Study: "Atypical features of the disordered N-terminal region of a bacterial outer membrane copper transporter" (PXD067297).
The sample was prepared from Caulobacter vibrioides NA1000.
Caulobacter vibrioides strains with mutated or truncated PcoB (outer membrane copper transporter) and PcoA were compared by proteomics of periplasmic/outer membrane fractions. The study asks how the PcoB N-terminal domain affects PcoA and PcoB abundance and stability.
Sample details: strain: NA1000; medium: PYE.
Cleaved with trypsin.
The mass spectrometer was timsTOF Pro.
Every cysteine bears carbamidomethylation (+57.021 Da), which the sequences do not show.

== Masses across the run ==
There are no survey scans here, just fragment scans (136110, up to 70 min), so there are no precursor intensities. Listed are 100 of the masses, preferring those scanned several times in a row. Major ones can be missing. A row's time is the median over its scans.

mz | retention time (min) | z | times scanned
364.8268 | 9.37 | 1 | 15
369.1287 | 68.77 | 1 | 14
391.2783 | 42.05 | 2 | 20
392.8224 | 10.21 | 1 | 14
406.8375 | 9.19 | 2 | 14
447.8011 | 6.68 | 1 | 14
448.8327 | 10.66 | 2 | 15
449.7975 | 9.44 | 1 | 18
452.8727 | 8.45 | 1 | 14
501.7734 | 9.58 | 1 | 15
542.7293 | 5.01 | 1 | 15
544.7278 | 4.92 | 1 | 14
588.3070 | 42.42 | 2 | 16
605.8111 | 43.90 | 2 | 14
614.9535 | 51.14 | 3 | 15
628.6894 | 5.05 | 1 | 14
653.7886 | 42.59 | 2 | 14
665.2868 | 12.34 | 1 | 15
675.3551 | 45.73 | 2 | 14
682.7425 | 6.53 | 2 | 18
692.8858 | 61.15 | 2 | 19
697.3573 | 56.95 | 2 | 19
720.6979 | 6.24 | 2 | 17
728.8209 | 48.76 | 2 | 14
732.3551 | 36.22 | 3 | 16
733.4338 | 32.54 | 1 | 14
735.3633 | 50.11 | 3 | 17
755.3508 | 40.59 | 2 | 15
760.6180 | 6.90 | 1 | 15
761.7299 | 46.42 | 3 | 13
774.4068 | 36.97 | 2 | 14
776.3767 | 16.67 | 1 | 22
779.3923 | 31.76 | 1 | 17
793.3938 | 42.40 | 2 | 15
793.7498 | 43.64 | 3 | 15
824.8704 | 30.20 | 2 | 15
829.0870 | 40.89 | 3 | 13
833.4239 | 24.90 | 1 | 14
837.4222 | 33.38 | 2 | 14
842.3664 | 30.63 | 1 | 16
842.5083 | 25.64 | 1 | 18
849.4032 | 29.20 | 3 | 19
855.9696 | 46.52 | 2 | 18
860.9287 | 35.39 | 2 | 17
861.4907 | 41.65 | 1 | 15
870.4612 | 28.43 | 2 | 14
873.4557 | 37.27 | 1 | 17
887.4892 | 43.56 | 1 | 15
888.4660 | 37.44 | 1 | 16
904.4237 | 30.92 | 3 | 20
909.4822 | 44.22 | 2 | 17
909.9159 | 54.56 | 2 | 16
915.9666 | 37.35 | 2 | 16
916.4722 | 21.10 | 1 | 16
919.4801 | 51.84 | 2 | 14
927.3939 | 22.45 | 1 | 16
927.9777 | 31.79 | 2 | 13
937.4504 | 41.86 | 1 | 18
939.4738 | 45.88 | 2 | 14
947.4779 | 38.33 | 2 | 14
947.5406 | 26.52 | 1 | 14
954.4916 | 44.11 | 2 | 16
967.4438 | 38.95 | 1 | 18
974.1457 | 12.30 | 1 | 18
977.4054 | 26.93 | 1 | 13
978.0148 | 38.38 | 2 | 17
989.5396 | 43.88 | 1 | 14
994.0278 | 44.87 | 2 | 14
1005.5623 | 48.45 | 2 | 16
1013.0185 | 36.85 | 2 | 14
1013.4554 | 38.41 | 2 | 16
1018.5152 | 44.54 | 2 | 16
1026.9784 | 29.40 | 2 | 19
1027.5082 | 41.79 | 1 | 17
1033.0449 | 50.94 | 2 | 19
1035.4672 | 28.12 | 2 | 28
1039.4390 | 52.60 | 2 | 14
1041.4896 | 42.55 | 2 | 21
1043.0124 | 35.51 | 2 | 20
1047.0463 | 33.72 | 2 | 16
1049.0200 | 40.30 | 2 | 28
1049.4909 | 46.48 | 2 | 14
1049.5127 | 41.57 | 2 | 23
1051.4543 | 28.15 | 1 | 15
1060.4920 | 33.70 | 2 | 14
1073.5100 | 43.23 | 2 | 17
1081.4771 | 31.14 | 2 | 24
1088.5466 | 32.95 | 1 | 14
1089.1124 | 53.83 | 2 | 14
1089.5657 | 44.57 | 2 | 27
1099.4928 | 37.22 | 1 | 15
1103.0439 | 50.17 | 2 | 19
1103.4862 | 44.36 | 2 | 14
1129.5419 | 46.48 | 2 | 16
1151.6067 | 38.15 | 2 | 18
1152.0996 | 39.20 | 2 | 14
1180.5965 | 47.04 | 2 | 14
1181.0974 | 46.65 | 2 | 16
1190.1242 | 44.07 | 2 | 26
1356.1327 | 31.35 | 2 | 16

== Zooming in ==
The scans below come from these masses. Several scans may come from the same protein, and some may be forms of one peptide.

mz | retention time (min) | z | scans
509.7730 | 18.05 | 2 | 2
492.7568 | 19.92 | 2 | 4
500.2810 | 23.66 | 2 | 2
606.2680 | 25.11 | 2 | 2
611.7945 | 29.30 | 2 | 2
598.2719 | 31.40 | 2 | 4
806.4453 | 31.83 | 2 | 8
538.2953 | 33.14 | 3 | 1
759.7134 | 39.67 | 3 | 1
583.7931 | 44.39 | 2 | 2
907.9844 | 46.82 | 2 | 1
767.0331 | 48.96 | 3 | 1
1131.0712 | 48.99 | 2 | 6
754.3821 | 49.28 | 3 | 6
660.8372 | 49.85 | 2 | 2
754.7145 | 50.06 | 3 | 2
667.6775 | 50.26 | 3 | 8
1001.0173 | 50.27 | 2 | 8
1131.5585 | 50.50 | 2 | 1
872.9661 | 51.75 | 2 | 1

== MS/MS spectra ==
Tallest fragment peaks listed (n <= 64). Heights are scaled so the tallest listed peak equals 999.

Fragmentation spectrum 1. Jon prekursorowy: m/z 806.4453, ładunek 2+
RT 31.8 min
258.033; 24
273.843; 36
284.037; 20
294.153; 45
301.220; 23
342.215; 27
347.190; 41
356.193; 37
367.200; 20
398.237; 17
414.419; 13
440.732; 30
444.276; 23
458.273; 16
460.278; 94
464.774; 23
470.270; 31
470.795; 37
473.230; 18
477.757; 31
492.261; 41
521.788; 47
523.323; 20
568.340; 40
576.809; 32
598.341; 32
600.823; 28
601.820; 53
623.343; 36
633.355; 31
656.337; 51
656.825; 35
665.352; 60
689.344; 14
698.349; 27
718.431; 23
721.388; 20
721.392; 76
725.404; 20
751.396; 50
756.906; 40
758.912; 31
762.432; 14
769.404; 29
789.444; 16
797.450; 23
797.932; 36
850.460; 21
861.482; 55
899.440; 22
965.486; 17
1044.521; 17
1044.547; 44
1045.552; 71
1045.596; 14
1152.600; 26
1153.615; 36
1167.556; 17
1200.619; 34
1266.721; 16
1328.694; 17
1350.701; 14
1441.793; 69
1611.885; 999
Top hit: VAIQGVGHVGAYLAEK
Estimated probability: 99%
Protein: Glutamate dehydrogenase/leucine dehydrogenase (CCNA_02164, A0A0H3CBC2)
Peaks accounted for: 1611.885 -> prec, 460.278 -> y4, 721.392 -> y14^2, 1441.793 -> y14, 861.482 -> b9, 656.337 -> y13-17^2, 751.396 -> y7, 294.153 -> int(VGH), 1044.547 -> y10, 347.190 -> y3, 568.340 -> b6, 756.906 -> y15^2, 623.343 -> y5, 797.932 -> prec-17^2, 1200.619 -> y12, 576.809 -> b12^2, 633.355 -> b13^2, 600.823 -> y12^2, 1152.600 -> b12, 797.450 -> prec-18^2, 850.460 -> y8, 398.237 -> int(IQGV), 1328.694 -> y13, 762.432 -> b8

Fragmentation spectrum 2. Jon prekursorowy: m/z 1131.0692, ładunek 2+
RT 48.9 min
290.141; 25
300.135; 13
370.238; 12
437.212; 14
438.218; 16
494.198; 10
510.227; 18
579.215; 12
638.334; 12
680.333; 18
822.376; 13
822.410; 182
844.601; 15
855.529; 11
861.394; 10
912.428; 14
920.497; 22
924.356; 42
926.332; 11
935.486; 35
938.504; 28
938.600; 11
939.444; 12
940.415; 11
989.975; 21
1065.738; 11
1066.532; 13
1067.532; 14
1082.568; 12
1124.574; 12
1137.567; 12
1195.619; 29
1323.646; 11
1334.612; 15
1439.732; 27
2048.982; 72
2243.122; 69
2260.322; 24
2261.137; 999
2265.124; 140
Top hit: VIAGGANNQLADAMIGQTVFDR
Estimated probability: 90%
Protein: Glutamate dehydrogenase/leucine dehydrogenase (CCNA_02164, A0A0H3CBC2)
Peaks accounted for: 2261.137 -> prec, 822.410 -> y7, 2048.982 -> y20, 935.486 -> y8, 1195.619 -> b13, 938.504 -> b10, 1439.732 -> b15, 290.141 -> y2, 920.497 -> b10-18, 680.333 -> b8-17, 437.212 -> y3, 1067.532 -> y9 iso1, 1066.532 -> y9, 1124.574 -> b12, 1137.567 -> y10, 1323.646 -> y12

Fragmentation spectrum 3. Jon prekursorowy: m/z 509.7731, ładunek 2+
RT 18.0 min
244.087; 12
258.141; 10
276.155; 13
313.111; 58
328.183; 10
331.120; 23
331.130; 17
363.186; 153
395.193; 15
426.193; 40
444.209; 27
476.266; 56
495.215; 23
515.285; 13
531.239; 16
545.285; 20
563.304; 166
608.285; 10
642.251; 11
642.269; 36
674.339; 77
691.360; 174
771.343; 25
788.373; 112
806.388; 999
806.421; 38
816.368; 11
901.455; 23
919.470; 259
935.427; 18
Top hit: VIDQSISEK
Estimated probability: 99%
Protein: Glutamate dehydrogenase/leucine dehydrogenase (CCNA_02164, A0A0H3CBC2)
Peaks accounted for: 806.388 -> y7, 919.470 -> y8, 691.360 -> y6, 563.304 -> y5, 363.186 -> y3, 788.373 -> y7-18, 674.339 -> y6-17, 476.266 -> y4, 444.209 -> int(IDQS), 901.455 -> y8-18, 545.285 -> y5-18, 276.155 -> y2, 258.141 -> y2-18, 328.183 -> b3

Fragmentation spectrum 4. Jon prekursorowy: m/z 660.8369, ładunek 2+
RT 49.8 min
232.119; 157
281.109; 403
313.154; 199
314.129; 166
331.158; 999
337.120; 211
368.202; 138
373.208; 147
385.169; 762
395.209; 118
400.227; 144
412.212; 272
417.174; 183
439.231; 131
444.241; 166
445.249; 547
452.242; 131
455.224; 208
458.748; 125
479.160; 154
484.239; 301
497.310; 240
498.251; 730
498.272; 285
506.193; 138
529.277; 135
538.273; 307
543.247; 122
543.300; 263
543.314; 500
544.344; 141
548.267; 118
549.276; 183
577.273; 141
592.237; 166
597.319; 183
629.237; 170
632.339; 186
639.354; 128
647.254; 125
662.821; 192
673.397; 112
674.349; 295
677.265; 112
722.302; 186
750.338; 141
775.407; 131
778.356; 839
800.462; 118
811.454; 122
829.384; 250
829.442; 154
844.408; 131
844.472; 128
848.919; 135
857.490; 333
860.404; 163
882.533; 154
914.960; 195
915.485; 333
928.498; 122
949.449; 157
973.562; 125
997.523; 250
Top hit: TGATIVPTDAIFD
Estimated probability: 60%
Protein: Glutamate dehydrogenase/leucine dehydrogenase (CCNA_02164, A0A0H3CBC2), if the peptide is right
Peaks accounted for: 331.158 -> b4, 778.356 -> y7, 385.169 -> int(PTDA), 498.251 -> int(PTDAI), 543.314 -> b6, 281.109 -> y2, 314.129 -> int(PTD), 444.241 -> b5

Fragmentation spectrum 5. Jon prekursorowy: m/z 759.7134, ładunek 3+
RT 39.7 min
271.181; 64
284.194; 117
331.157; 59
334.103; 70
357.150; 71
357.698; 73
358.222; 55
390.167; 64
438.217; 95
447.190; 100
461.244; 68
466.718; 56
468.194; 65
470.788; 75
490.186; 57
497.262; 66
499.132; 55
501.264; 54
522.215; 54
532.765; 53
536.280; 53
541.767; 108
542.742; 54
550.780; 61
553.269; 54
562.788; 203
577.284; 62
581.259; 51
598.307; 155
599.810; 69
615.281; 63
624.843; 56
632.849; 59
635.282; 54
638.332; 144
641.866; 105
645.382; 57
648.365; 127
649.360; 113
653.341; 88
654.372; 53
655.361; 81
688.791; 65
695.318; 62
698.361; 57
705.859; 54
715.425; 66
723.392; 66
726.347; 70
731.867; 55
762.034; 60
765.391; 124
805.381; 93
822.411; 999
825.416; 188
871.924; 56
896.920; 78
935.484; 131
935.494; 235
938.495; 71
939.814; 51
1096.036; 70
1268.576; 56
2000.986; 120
Compared with scan 2, the neutral mass is about 15.99 Da heavier. Shared peaks include scan 2's b10, y7 and y8.
Top hit: VIAGGANNQLADAM[Oxidation]IGQTVFDR
Estimated probability: 90%
Protein: Glutamate dehydrogenase/leucine dehydrogenase (CCNA_02164, A0A0H3CBC2)
Peaks accounted for: 822.411 -> y7, 935.494 -> y8, 825.416 -> b9, 765.391 -> y6, 284.194 -> b3, 541.767 -> y9^2, 447.190 -> int(DAM[Oxidation]I), 805.381 -> y7-17, 357.150 -> int(NNQ), 938.495 -> b10, 334.103 -> int(DAM[Oxidation]), 577.284 -> y10^2, 1268.576 -> y11, 532.765 -> y9-18^2, 536.280 -> y4

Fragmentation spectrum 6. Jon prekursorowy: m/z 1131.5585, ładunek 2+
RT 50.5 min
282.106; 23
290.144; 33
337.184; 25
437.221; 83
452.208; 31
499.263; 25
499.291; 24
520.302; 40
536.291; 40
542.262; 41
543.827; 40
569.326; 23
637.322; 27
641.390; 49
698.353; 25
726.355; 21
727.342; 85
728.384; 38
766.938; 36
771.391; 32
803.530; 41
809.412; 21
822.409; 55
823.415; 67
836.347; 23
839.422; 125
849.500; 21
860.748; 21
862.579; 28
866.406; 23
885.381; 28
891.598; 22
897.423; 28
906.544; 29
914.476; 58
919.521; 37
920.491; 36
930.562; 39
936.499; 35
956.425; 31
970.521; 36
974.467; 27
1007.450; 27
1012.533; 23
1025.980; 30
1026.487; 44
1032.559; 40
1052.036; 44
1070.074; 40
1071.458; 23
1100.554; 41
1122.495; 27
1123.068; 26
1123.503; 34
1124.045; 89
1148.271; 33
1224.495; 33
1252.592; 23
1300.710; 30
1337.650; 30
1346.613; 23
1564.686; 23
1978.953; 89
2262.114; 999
Top hit: VIAGGANN[Deamidated]QLADAMIGQTVFDR
Estimated probability: 45%
Alternatives: VIAGGAN[Deamidated]NQLADAMIGQTVFDR, probability 35%; VIAGGANNQ[Deamidated]LADAMIGQTVFDR, probability 5%
Too few site-determining ions to place the modification firmly.
Protein: Glutamate dehydrogenase/leucine dehydrogenase (CCNA_02164, A0A0H3CBC2)
Peaks accounted for under the best match: 2262.114 -> prec, 1978.953 -> y19, 437.221 -> y3, 822.409 -> y7, 536.291 -> y4, 290.144 -> y2, 897.423 -> y16^2, 637.322 -> y5, 1123.068 -> prec-17^2, 698.353 -> b8, 1252.592 -> y11

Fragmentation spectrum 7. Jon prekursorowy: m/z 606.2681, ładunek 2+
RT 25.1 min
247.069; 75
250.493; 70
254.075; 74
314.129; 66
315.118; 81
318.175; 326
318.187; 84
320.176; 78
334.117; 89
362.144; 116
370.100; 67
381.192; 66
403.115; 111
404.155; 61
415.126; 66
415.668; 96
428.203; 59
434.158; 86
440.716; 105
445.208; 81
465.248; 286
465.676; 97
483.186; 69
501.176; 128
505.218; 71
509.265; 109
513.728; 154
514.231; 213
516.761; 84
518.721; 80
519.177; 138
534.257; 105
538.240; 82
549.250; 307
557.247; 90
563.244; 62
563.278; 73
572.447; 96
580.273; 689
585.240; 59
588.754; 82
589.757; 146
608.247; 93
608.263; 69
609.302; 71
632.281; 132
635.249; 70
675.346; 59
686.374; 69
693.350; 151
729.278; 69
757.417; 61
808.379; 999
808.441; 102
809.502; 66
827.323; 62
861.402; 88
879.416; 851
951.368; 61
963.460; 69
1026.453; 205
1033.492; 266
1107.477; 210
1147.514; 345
Top hit: NAM[Oxidation]ADLDFGGGK
Estimated probability: 99%
Protein: Glutamate dehydrogenase/leucine dehydrogenase (CCNA_02164, A0A0H3CBC2)
Peaks accounted for: 808.379 -> y8, 879.416 -> y9, 580.273 -> y6, 318.175 -> y4, 549.250 -> y11^2, 465.248 -> y5, 1033.492 -> y11-64, 1026.453 -> y10, 513.728 -> y10^2, 693.350 -> y7, 519.177 -> b5, 632.281 -> b6, 501.176 -> b5-18, 861.402 -> y9-18, 315.118 -> b3-18, 505.218 -> y10-17^2, 729.278 -> b7-18, 563.244 -> y6-17, 404.155 -> b4, 951.368 -> b9, 675.346 -> y7-18

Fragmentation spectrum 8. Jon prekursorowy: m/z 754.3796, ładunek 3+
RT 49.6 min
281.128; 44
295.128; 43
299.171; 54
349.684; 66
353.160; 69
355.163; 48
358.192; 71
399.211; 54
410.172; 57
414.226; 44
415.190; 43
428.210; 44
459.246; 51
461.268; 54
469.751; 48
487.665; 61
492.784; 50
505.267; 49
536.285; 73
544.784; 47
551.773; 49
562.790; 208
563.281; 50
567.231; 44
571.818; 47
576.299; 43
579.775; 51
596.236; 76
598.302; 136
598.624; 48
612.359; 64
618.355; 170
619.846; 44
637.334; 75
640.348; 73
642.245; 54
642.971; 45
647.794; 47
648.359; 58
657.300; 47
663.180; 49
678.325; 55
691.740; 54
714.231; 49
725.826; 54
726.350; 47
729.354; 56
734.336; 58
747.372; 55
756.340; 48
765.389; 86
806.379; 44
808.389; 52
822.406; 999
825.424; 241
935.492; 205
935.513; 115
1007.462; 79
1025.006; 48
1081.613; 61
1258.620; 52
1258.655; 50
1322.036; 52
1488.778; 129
Against scan 5, this peptide measures about 16.00 Da lighter. Shared peaks include that scan's b9, y4, y6, y7 and y8.
Top hit: VIAGGANNQLADAMIGQTVFDR
Estimated probability: 90%
Protein: Glutamate dehydrogenase/leucine dehydrogenase (CCNA_02164, A0A0H3CBC2)
Peaks accounted for: 822.406 -> y7, 825.424 -> b9, 935.492 -> y8, 765.389 -> y6, 637.334 -> y5, 536.285 -> y4, 747.372 -> y6-18, 299.171 -> int(IGQ), 808.389 -> b9-17, 459.246 -> y8-18^2, 1025.006 -> y20^2

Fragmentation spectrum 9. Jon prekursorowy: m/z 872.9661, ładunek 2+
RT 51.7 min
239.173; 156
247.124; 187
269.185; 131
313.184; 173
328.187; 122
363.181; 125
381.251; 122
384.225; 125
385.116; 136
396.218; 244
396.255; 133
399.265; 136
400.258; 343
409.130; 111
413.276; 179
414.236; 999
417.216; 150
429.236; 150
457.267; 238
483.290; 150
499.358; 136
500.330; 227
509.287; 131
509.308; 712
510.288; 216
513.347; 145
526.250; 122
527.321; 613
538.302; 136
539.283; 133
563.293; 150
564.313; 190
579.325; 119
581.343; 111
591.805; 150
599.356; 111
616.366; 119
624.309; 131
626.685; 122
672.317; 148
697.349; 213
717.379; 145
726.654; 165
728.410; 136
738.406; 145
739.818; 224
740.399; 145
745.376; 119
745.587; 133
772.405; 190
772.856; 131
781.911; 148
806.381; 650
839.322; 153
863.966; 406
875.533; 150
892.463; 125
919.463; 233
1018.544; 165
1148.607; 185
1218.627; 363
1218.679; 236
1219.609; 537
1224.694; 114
Compared with scan 3, this peptide measures about 726.39 Da heavier. Recurring here: that scan's y3, y5, y7 and y8.
Top hit: LAQTLAEVIDQSISEK
Estimated probability: 99%
Protein: Glutamate dehydrogenase/leucine dehydrogenase (CCNA_02164, A0A0H3CBC2)
Peaks accounted for: 414.236 -> b4, 509.308 -> b5-18, 806.381 -> y7, 527.321 -> b5, 863.966 -> prec-18^2, 1218.627 -> y11, 396.218 -> b4-18, 919.463 -> y8, 510.288 -> b5-17, 772.405 -> y14-17^2, 313.184 -> b3, 1018.544 -> y9, 563.293 -> y5, 363.181 -> y3

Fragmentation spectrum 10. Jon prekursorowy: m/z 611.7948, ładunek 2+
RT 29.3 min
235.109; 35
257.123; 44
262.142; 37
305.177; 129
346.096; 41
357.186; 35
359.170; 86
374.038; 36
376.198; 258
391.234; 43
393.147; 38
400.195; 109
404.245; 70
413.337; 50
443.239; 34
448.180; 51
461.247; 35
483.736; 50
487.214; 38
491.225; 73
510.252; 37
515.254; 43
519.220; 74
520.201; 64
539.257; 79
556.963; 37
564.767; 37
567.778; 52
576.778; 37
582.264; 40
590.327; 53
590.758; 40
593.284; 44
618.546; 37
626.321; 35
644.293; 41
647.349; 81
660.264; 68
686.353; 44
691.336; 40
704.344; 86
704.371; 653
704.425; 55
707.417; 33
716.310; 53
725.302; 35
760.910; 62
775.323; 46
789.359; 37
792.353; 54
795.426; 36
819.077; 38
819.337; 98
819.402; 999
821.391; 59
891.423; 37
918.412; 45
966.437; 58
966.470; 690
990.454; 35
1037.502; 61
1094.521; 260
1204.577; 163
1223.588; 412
Top hit: AGGAFDGGWVASK
Estimated probability: 99%
Protein: Glutamate dehydrogenase/leucine dehydrogenase (CCNA_02164, A0A0H3CBC2)
Peaks accounted for: 819.402 -> y8, 966.470 -> y9, 704.371 -> y7, 1094.521 -> y11, 305.177 -> y3, 400.195 -> int(GGWV), 819.337 -> b9, 647.349 -> y6, 539.257 -> y11-17^2, 519.220 -> b6, 491.225 -> a6, 404.245 -> y4, 1037.502 -> y10, 590.327 -> y5, 483.736 -> y9^2, 918.412 -> b10, 686.353 -> y7-18, 257.123 -> b4, 510.252 -> y10-18^2

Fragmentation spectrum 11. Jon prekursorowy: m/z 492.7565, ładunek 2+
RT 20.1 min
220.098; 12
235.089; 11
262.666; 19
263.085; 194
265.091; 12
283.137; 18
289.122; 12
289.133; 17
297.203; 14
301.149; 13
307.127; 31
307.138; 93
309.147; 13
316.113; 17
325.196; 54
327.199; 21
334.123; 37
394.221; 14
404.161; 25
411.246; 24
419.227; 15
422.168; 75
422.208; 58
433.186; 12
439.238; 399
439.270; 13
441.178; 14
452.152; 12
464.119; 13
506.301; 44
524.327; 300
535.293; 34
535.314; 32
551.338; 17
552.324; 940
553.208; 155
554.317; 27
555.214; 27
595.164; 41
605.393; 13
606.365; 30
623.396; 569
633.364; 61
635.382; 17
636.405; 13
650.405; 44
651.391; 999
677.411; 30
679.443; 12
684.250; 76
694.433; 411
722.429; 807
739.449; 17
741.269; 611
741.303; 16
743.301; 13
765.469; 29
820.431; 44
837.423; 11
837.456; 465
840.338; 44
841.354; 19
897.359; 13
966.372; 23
Top hit: RPANLVADE
Estimated probability: 99%
Protein: Glutamate dehydrogenase/leucine dehydrogenase (CCNA_02164, A0A0H3CBC2)
Peaks accounted for: 651.391 -> b6, 552.324 -> b5, 722.429 -> b7, 623.396 -> a6, 837.456 -> b8, 694.433 -> a7, 439.238 -> b4, 524.327 -> a5, 263.085 -> y2, 422.208 -> b4-17, 325.196 -> b3, 820.431 -> b8-17, 334.123 -> y3, 535.293 -> b5-17, 411.246 -> a4, 327.199 -> int(NLV), 283.137 -> int(PAN), 316.113 -> y3-18, 419.227 -> b8^2, 297.203 -> a3, 433.186 -> y4

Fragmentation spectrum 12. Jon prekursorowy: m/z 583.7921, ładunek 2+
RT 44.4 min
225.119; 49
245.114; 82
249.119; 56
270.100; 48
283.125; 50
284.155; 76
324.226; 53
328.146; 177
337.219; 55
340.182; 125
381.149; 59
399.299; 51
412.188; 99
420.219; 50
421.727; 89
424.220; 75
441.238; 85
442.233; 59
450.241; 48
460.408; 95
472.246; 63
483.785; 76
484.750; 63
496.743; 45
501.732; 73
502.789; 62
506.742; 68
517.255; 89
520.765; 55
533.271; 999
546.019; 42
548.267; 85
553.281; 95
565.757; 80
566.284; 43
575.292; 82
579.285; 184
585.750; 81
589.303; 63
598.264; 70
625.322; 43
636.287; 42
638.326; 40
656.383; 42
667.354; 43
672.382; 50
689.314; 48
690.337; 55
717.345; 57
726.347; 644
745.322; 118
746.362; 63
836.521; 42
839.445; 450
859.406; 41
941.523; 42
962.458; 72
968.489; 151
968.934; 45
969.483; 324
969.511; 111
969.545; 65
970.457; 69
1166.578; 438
Top hit: TPELFEAFGR
Estimated probability: 99%
Protein: Glutamate dehydrogenase/leucine dehydrogenase (CCNA_02164, A0A0H3CBC2)
Peaks accounted for: 533.271 -> y9^2, 726.347 -> y6, 839.445 -> y7, 1166.578 -> prec, 579.285 -> y5, 328.146 -> b3, 968.489 -> y8, 441.238 -> b4, 575.292 -> prec-17^2, 484.750 -> y8^2, 717.345 -> b6, 420.219 -> y7^2, 450.241 -> y4

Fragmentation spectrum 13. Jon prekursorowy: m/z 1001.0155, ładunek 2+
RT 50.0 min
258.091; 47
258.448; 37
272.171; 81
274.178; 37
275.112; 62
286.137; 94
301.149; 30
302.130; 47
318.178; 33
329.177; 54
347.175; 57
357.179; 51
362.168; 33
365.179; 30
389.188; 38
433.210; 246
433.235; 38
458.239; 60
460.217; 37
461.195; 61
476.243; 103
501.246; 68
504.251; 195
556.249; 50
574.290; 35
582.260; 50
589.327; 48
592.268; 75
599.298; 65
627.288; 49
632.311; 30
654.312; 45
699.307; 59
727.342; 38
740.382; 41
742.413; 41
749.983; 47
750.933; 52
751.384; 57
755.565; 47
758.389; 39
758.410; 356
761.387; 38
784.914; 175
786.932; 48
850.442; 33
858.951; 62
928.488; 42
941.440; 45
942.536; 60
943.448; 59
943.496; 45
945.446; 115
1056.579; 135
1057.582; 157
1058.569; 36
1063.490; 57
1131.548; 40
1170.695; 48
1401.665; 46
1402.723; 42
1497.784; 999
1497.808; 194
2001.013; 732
Top hit: ADVFAPCALGGAISNATLPR
Estimated probability: 90%
Protein: Glutamate dehydrogenase/leucine dehydrogenase (CCNA_02164, A0A0H3CBC2)
Peaks accounted for: 1497.784 -> y15, 2001.013 -> prec, 758.410 -> y7, 433.210 -> b4, 504.251 -> b5, 784.914 -> y16^2, 1057.582 -> y11 iso1, 1056.579 -> y11, 945.446 -> b9, 286.137 -> b3, 272.171 -> y2, 942.536 -> y9, 258.091 -> int(PC), 740.382 -> y15-18^2, 318.178 -> int(VFA), 362.168 -> int(DVF)

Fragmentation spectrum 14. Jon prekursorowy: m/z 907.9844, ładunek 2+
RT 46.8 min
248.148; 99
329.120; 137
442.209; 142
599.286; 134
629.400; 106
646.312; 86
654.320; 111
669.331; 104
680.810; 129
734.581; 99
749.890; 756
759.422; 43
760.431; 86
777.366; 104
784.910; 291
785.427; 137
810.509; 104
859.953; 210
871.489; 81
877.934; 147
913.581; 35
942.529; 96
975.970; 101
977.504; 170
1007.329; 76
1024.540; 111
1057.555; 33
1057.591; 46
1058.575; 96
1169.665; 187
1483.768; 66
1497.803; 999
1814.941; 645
Compared with scan 13, this peptide measures about 186.06 Da lighter. Shared peaks include scan 13's y9, y15 and y16^2.
Top hit: VFAPCALGGAISNATLPR
Estimated probability: 80%
Protein: Glutamate dehydrogenase/leucine dehydrogenase (CCNA_02164, A0A0H3CBC2), if the peptide is right
Peaks accounted for: 1497.803 -> y15, 784.910 -> y16^2, 1169.665 -> y12, 442.209 -> int(PCAL), 942.529 -> y9, 646.312 -> b6, 871.489 -> y8, 1057.555 -> b11

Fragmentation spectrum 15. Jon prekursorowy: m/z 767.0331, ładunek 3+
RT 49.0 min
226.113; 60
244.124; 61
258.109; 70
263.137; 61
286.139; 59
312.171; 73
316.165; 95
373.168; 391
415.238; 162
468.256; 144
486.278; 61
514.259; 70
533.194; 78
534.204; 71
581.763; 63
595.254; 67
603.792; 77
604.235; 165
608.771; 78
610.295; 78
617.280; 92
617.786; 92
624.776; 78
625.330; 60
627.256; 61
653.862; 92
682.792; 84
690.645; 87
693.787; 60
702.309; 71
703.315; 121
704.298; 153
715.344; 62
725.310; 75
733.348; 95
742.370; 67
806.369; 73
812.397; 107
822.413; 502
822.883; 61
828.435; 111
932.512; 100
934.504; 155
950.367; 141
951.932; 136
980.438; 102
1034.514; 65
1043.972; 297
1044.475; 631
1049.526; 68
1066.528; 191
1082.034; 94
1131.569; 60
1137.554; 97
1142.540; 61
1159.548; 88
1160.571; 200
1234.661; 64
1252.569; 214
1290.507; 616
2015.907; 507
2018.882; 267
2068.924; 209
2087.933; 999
Top hit: VIAGGANNQLADAMIGQTVFDR, carrying a potassium ion in place of a proton (+37.956 Da) at an undetermined site
Estimated probability: 40%
Protein: Glutamate dehydrogenase/leucine dehydrogenase (CCNA_02164, A0A0H3CBC2), if the peptide is right
Peaks accounted for: 1044.475 -> y20^2 iso1, 2015.907 -> y19, 822.413 -> y7, 1043.972 -> y20^2, 2068.924 -> y20-18, 1066.528 -> y9, 468.256 -> y8^2, 1137.554 -> y10, 1049.526 -> y9-17

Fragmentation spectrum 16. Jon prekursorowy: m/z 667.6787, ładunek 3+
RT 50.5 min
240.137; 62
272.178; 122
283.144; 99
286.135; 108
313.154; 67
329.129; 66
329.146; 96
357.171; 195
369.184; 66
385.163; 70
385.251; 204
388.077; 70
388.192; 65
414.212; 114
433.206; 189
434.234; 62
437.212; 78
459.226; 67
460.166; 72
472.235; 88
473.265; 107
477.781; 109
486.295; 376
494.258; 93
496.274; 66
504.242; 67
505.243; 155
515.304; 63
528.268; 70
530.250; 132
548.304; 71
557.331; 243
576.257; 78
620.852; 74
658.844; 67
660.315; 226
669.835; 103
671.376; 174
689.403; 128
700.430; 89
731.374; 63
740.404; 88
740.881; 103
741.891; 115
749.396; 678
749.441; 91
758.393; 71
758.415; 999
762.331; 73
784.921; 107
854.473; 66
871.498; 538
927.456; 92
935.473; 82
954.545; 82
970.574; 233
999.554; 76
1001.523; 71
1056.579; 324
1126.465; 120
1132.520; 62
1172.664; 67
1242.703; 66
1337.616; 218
The same neutral mass as scan 13, at another charge and at about the same time. Shared peaks include scan 13's b3, b4, b5, y7, y11 and y16^2.
Top hit: ADVFAPCALGGAISNATLPR
Estimated probability: 99%
Protein: Glutamate dehydrogenase/leucine dehydrogenase (CCNA_02164, A0A0H3CBC2)
Peaks accounted for: 758.415 -> y7, 749.396 -> y15^2, 871.498 -> y8, 486.295 -> y4, 1056.579 -> y11, 557.331 -> y5, 385.251 -> y3, 433.206 -> b4, 671.376 -> y6, 286.135 -> b3, 784.921 -> y16^2, 740.881 -> y15-17^2, 927.456 -> b9-18, 740.404 -> y7-18, 999.554 -> y10, 620.852 -> y13^2, 504.242 -> b5, 329.129 -> int(APC), 854.473 -> y8-17

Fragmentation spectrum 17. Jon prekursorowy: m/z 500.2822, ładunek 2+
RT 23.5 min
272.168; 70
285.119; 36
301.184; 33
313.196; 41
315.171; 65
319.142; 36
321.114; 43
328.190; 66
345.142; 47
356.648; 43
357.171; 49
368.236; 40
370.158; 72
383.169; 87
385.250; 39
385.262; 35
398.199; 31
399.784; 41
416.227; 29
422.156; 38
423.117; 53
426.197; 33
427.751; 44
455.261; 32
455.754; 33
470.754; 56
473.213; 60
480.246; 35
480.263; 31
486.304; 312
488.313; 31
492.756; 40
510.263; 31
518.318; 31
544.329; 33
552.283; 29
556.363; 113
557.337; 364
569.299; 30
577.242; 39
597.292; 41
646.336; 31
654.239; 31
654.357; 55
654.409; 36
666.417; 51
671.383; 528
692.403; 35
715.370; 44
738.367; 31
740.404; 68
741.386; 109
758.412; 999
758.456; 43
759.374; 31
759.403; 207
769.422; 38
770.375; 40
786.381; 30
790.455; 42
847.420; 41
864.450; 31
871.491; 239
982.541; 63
Relative to scan 16, the neutral mass is about 1001.46 Da lighter. The peaks in common include scan 16's y3, y4, y5, y6, y7 and y8.
Top hit: GAISNATLPR
Estimated probability: 99%
Protein: Glutamate dehydrogenase/leucine dehydrogenase (CCNA_02164, A0A0H3CBC2)
Peaks accounted for: 758.412 -> y7, 671.383 -> y6, 557.337 -> y5, 486.304 -> y4, 871.491 -> y8, 741.386 -> y7-17, 272.168 -> y2, 740.404 -> y7-18, 654.357 -> y6-17, 597.292 -> b7-18, 368.236 -> y3-17, 385.250 -> y3, 426.197 -> b5-17

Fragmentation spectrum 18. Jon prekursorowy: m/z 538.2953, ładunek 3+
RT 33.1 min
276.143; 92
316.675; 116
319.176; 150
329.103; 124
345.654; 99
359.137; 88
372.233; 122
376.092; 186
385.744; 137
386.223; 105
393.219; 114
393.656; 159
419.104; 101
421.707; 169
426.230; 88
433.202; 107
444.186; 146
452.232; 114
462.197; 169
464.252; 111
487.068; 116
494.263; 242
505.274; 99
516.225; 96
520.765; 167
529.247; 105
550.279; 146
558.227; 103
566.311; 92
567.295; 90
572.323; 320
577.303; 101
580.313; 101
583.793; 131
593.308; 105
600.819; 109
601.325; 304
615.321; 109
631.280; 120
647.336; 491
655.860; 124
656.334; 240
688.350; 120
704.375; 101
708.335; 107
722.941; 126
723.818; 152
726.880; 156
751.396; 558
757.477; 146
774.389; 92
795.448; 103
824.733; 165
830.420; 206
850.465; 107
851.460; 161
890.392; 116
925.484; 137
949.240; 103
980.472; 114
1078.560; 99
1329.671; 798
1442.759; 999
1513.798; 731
Against scan 1, the neutral mass is about 0.99 Da heavier. Shared peaks include scan 1's y7, y8 and y12^2. Moved by the same mass, divided by the ion's charge: scan 1's b12^2 to 577.303, y13 to 1329.671, y14 to 1442.759.
Top hit: VAIQ[Deamidated]GVGHVGAYLAEK
Estimated probability: 80%
Alternatives: VAIQGVGHVGAYLAEK as its M+1 isotope, probability 15%
Either deamidation, or the instrument picked a heavier isotope.
Protein: Glutamate dehydrogenase/leucine dehydrogenase (CCNA_02164, A0A0H3CBC2)
Peaks accounted for under the best match: 1442.759 -> y14, 1329.671 -> y13, 1513.798 -> y15, 751.396 -> y7, 494.263 -> y9^2, 656.334 -> y13-18^2, 600.819 -> y12^2, 850.465 -> y8, 577.303 -> b12^2

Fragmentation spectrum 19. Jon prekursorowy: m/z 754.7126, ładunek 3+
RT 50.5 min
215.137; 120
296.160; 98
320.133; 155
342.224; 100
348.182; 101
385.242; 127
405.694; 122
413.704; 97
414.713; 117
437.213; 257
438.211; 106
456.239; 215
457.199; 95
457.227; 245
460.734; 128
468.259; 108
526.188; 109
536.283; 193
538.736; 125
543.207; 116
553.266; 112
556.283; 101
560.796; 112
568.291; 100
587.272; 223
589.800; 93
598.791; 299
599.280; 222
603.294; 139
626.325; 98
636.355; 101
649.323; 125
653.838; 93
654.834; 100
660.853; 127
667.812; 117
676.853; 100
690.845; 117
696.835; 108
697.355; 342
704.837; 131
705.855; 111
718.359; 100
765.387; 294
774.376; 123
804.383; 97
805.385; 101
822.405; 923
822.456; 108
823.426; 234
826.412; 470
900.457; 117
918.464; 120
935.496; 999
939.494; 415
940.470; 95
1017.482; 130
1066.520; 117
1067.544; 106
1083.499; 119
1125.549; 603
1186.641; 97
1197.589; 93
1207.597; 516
Relative to scan 2, the neutral mass is about 0.99 Da heavier. The peaks in common include scan 2's y3, y7, y8 and y9. Shifted by that mass: scan 2's b10 to 939.494, b12 to 1125.549.
Top hit: VIAGGANNQ[Deamidated]LADAMIGQTVFDR
Estimated probability: 70%
Alternatives: VIAGGAN[Deamidated]NQLADAMIGQTVFDR, probability 10%; VIAGGANN[Deamidated]QLADAMIGQTVFDR, probability 5%
Too few site-determining ions to place the modification firmly.
Protein: Glutamate dehydrogenase/leucine dehydrogenase (CCNA_02164, A0A0H3CBC2)
Peaks accounted for under the best match: 935.496 -> y8, 822.405 -> y7, 1125.549 -> b12, 826.412 -> b9, 939.494 -> b10, 697.355 -> b8, 765.387 -> y6, 437.213 -> y3, 536.283 -> y4, 774.376 -> y14-18^2, 918.464 -> y8-17, 1066.520 -> y9, 468.259 -> y8^2, 805.385 -> y7-17

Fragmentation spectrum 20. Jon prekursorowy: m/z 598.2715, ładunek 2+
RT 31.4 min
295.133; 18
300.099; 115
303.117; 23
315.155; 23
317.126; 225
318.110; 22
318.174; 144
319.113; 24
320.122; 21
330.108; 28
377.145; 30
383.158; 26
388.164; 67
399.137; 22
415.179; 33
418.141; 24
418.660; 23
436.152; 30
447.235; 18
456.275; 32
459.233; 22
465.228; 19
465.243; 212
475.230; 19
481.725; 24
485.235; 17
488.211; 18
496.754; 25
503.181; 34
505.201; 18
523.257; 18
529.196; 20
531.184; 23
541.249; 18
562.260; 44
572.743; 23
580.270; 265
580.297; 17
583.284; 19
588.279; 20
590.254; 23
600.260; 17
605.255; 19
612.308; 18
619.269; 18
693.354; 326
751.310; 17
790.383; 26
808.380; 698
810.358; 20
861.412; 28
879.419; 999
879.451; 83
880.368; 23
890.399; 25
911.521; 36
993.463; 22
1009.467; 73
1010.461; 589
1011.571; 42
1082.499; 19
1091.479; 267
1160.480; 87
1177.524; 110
Compared with scan 7, the neutral mass is about 15.99 Da lighter. Recurring here: scan 7's y4, y5, y6, y7, y8 and y9. Moved by the same mass, divided by the ion's charge: that scan's b4 to 388.164, y10 to 1010.461, y11^2 to 541.249.
Top hit: NAMADLDFGGGK
Estimated probability: 99%
Protein: Glutamate dehydrogenase/leucine dehydrogenase (CCNA_02164, A0A0H3CBC2)
Peaks accounted for: 879.419 -> y9, 808.380 -> y8, 1010.461 -> y10, 693.354 -> y7, 580.270 -> y6, 317.126 -> b3, 465.243 -> y5, 318.174 -> y4, 300.099 -> b3-17, 388.164 -> b4, 562.260 -> y6-18, 415.179 -> int(ADLD), 377.145 -> int(DFGG), 861.412 -> y9-18, 318.110 -> int(MAD), 320.122 -> int(DFG), 541.249 -> y11^2

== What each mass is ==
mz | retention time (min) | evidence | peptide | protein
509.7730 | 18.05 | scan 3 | VIDQSISEK | Glutamate dehydrogenase/leucine dehydrogenase (A0A0H3CBC2)
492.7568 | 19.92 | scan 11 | RPANLVADE | Glutamate dehydrogenase/leucine dehydrogenase (A0A0H3CBC2)
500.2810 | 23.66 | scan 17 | GAISNATLPR | Glutamate dehydrogenase/leucine dehydrogenase (A0A0H3CBC2)
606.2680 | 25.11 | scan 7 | NAM[Oxidation]ADLDFGGGK | Glutamate dehydrogenase/leucine dehydrogenase (A0A0H3CBC2)
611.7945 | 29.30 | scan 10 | AGGAFDGGWVASK | Glutamate dehydrogenase/leucine dehydrogenase (A0A0H3CBC2)
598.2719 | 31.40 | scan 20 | NAMADLDFGGGK | Glutamate dehydrogenase/leucine dehydrogenase (A0A0H3CBC2)
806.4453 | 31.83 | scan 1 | VAIQGVGHVGAYLAEK | Glutamate dehydrogenase/leucine dehydrogenase (A0A0H3CBC2)
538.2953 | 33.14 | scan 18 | VAIQ[Deamidated]GVGHVGAYLAEK (uncertain) | Glutamate dehydrogenase/leucine dehydrogenase (A0A0H3CBC2)
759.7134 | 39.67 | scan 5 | VIAGGANNQLADAM[Oxidation]IGQTVFDR | Glutamate dehydrogenase/leucine dehydrogenase (A0A0H3CBC2)
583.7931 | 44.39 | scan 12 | TPELFEAFGR | Glutamate dehydrogenase/leucine dehydrogenase (A0A0H3CBC2)
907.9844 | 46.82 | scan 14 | VFAPCALGGAISNATLPR (uncertain) | Glutamate dehydrogenase/leucine dehydrogenase (A0A0H3CBC2), if the peptide is right
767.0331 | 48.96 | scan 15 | VIAGGANNQLADAMIGQTVFDR with a potassium ion in place of a proton (+37.956 Da); the site is not settled (only a guess) | Glutamate dehydrogenase/leucine dehydrogenase (A0A0H3CBC2), if the peptide is right
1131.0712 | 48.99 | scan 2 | VIAGGANNQLADAMIGQTVFDR | Glutamate dehydrogenase/leucine dehydrogenase (A0A0H3CBC2)
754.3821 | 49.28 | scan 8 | VIAGGANNQLADAMIGQTVFDR | Glutamate dehydrogenase/leucine dehydrogenase (A0A0H3CBC2)
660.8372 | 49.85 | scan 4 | TGATIVPTDAIFD (uncertain) | Glutamate dehydrogenase/leucine dehydrogenase (A0A0H3CBC2), if the peptide is right
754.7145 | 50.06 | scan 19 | VIAGGANNQ[Deamidated]LADAMIGQTVFDR (site uncertain) | Glutamate dehydrogenase/leucine dehydrogenase (A0A0H3CBC2)
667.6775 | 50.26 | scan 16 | ADVFAPCALGGAISNATLPR | Glutamate dehydrogenase/leucine dehydrogenase (A0A0H3CBC2)
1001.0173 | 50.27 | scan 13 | ADVFAPCALGGAISNATLPR | Glutamate dehydrogenase/leucine dehydrogenase (A0A0H3CBC2)
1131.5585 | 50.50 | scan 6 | VIAGGANN[Deamidated]QLADAMIGQTVFDR (site uncertain) | Glutamate dehydrogenase/leucine dehydrogenase (A0A0H3CBC2)
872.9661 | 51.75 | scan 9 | LAQTLAEVIDQSISEK | Glutamate dehydrogenase/leucine dehydrogenase (A0A0H3CBC2)

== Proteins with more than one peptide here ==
- Scans 1, 2, 3, 5, 6, 7, 8, 9, 10, 11, 12, 13, 16, 17, 18, 19 and 20: 10 peptides of Glutamate dehydrogenase/leucine dehydrogenase (CCNA_02164, A0A0H3CBC2). These scans cover residues 69-80, 92-101, 175-190, 230-249, 254-275, 302-314 and 318-342 of its 353 residues. Scans 4, 14 and 15 may belong here too.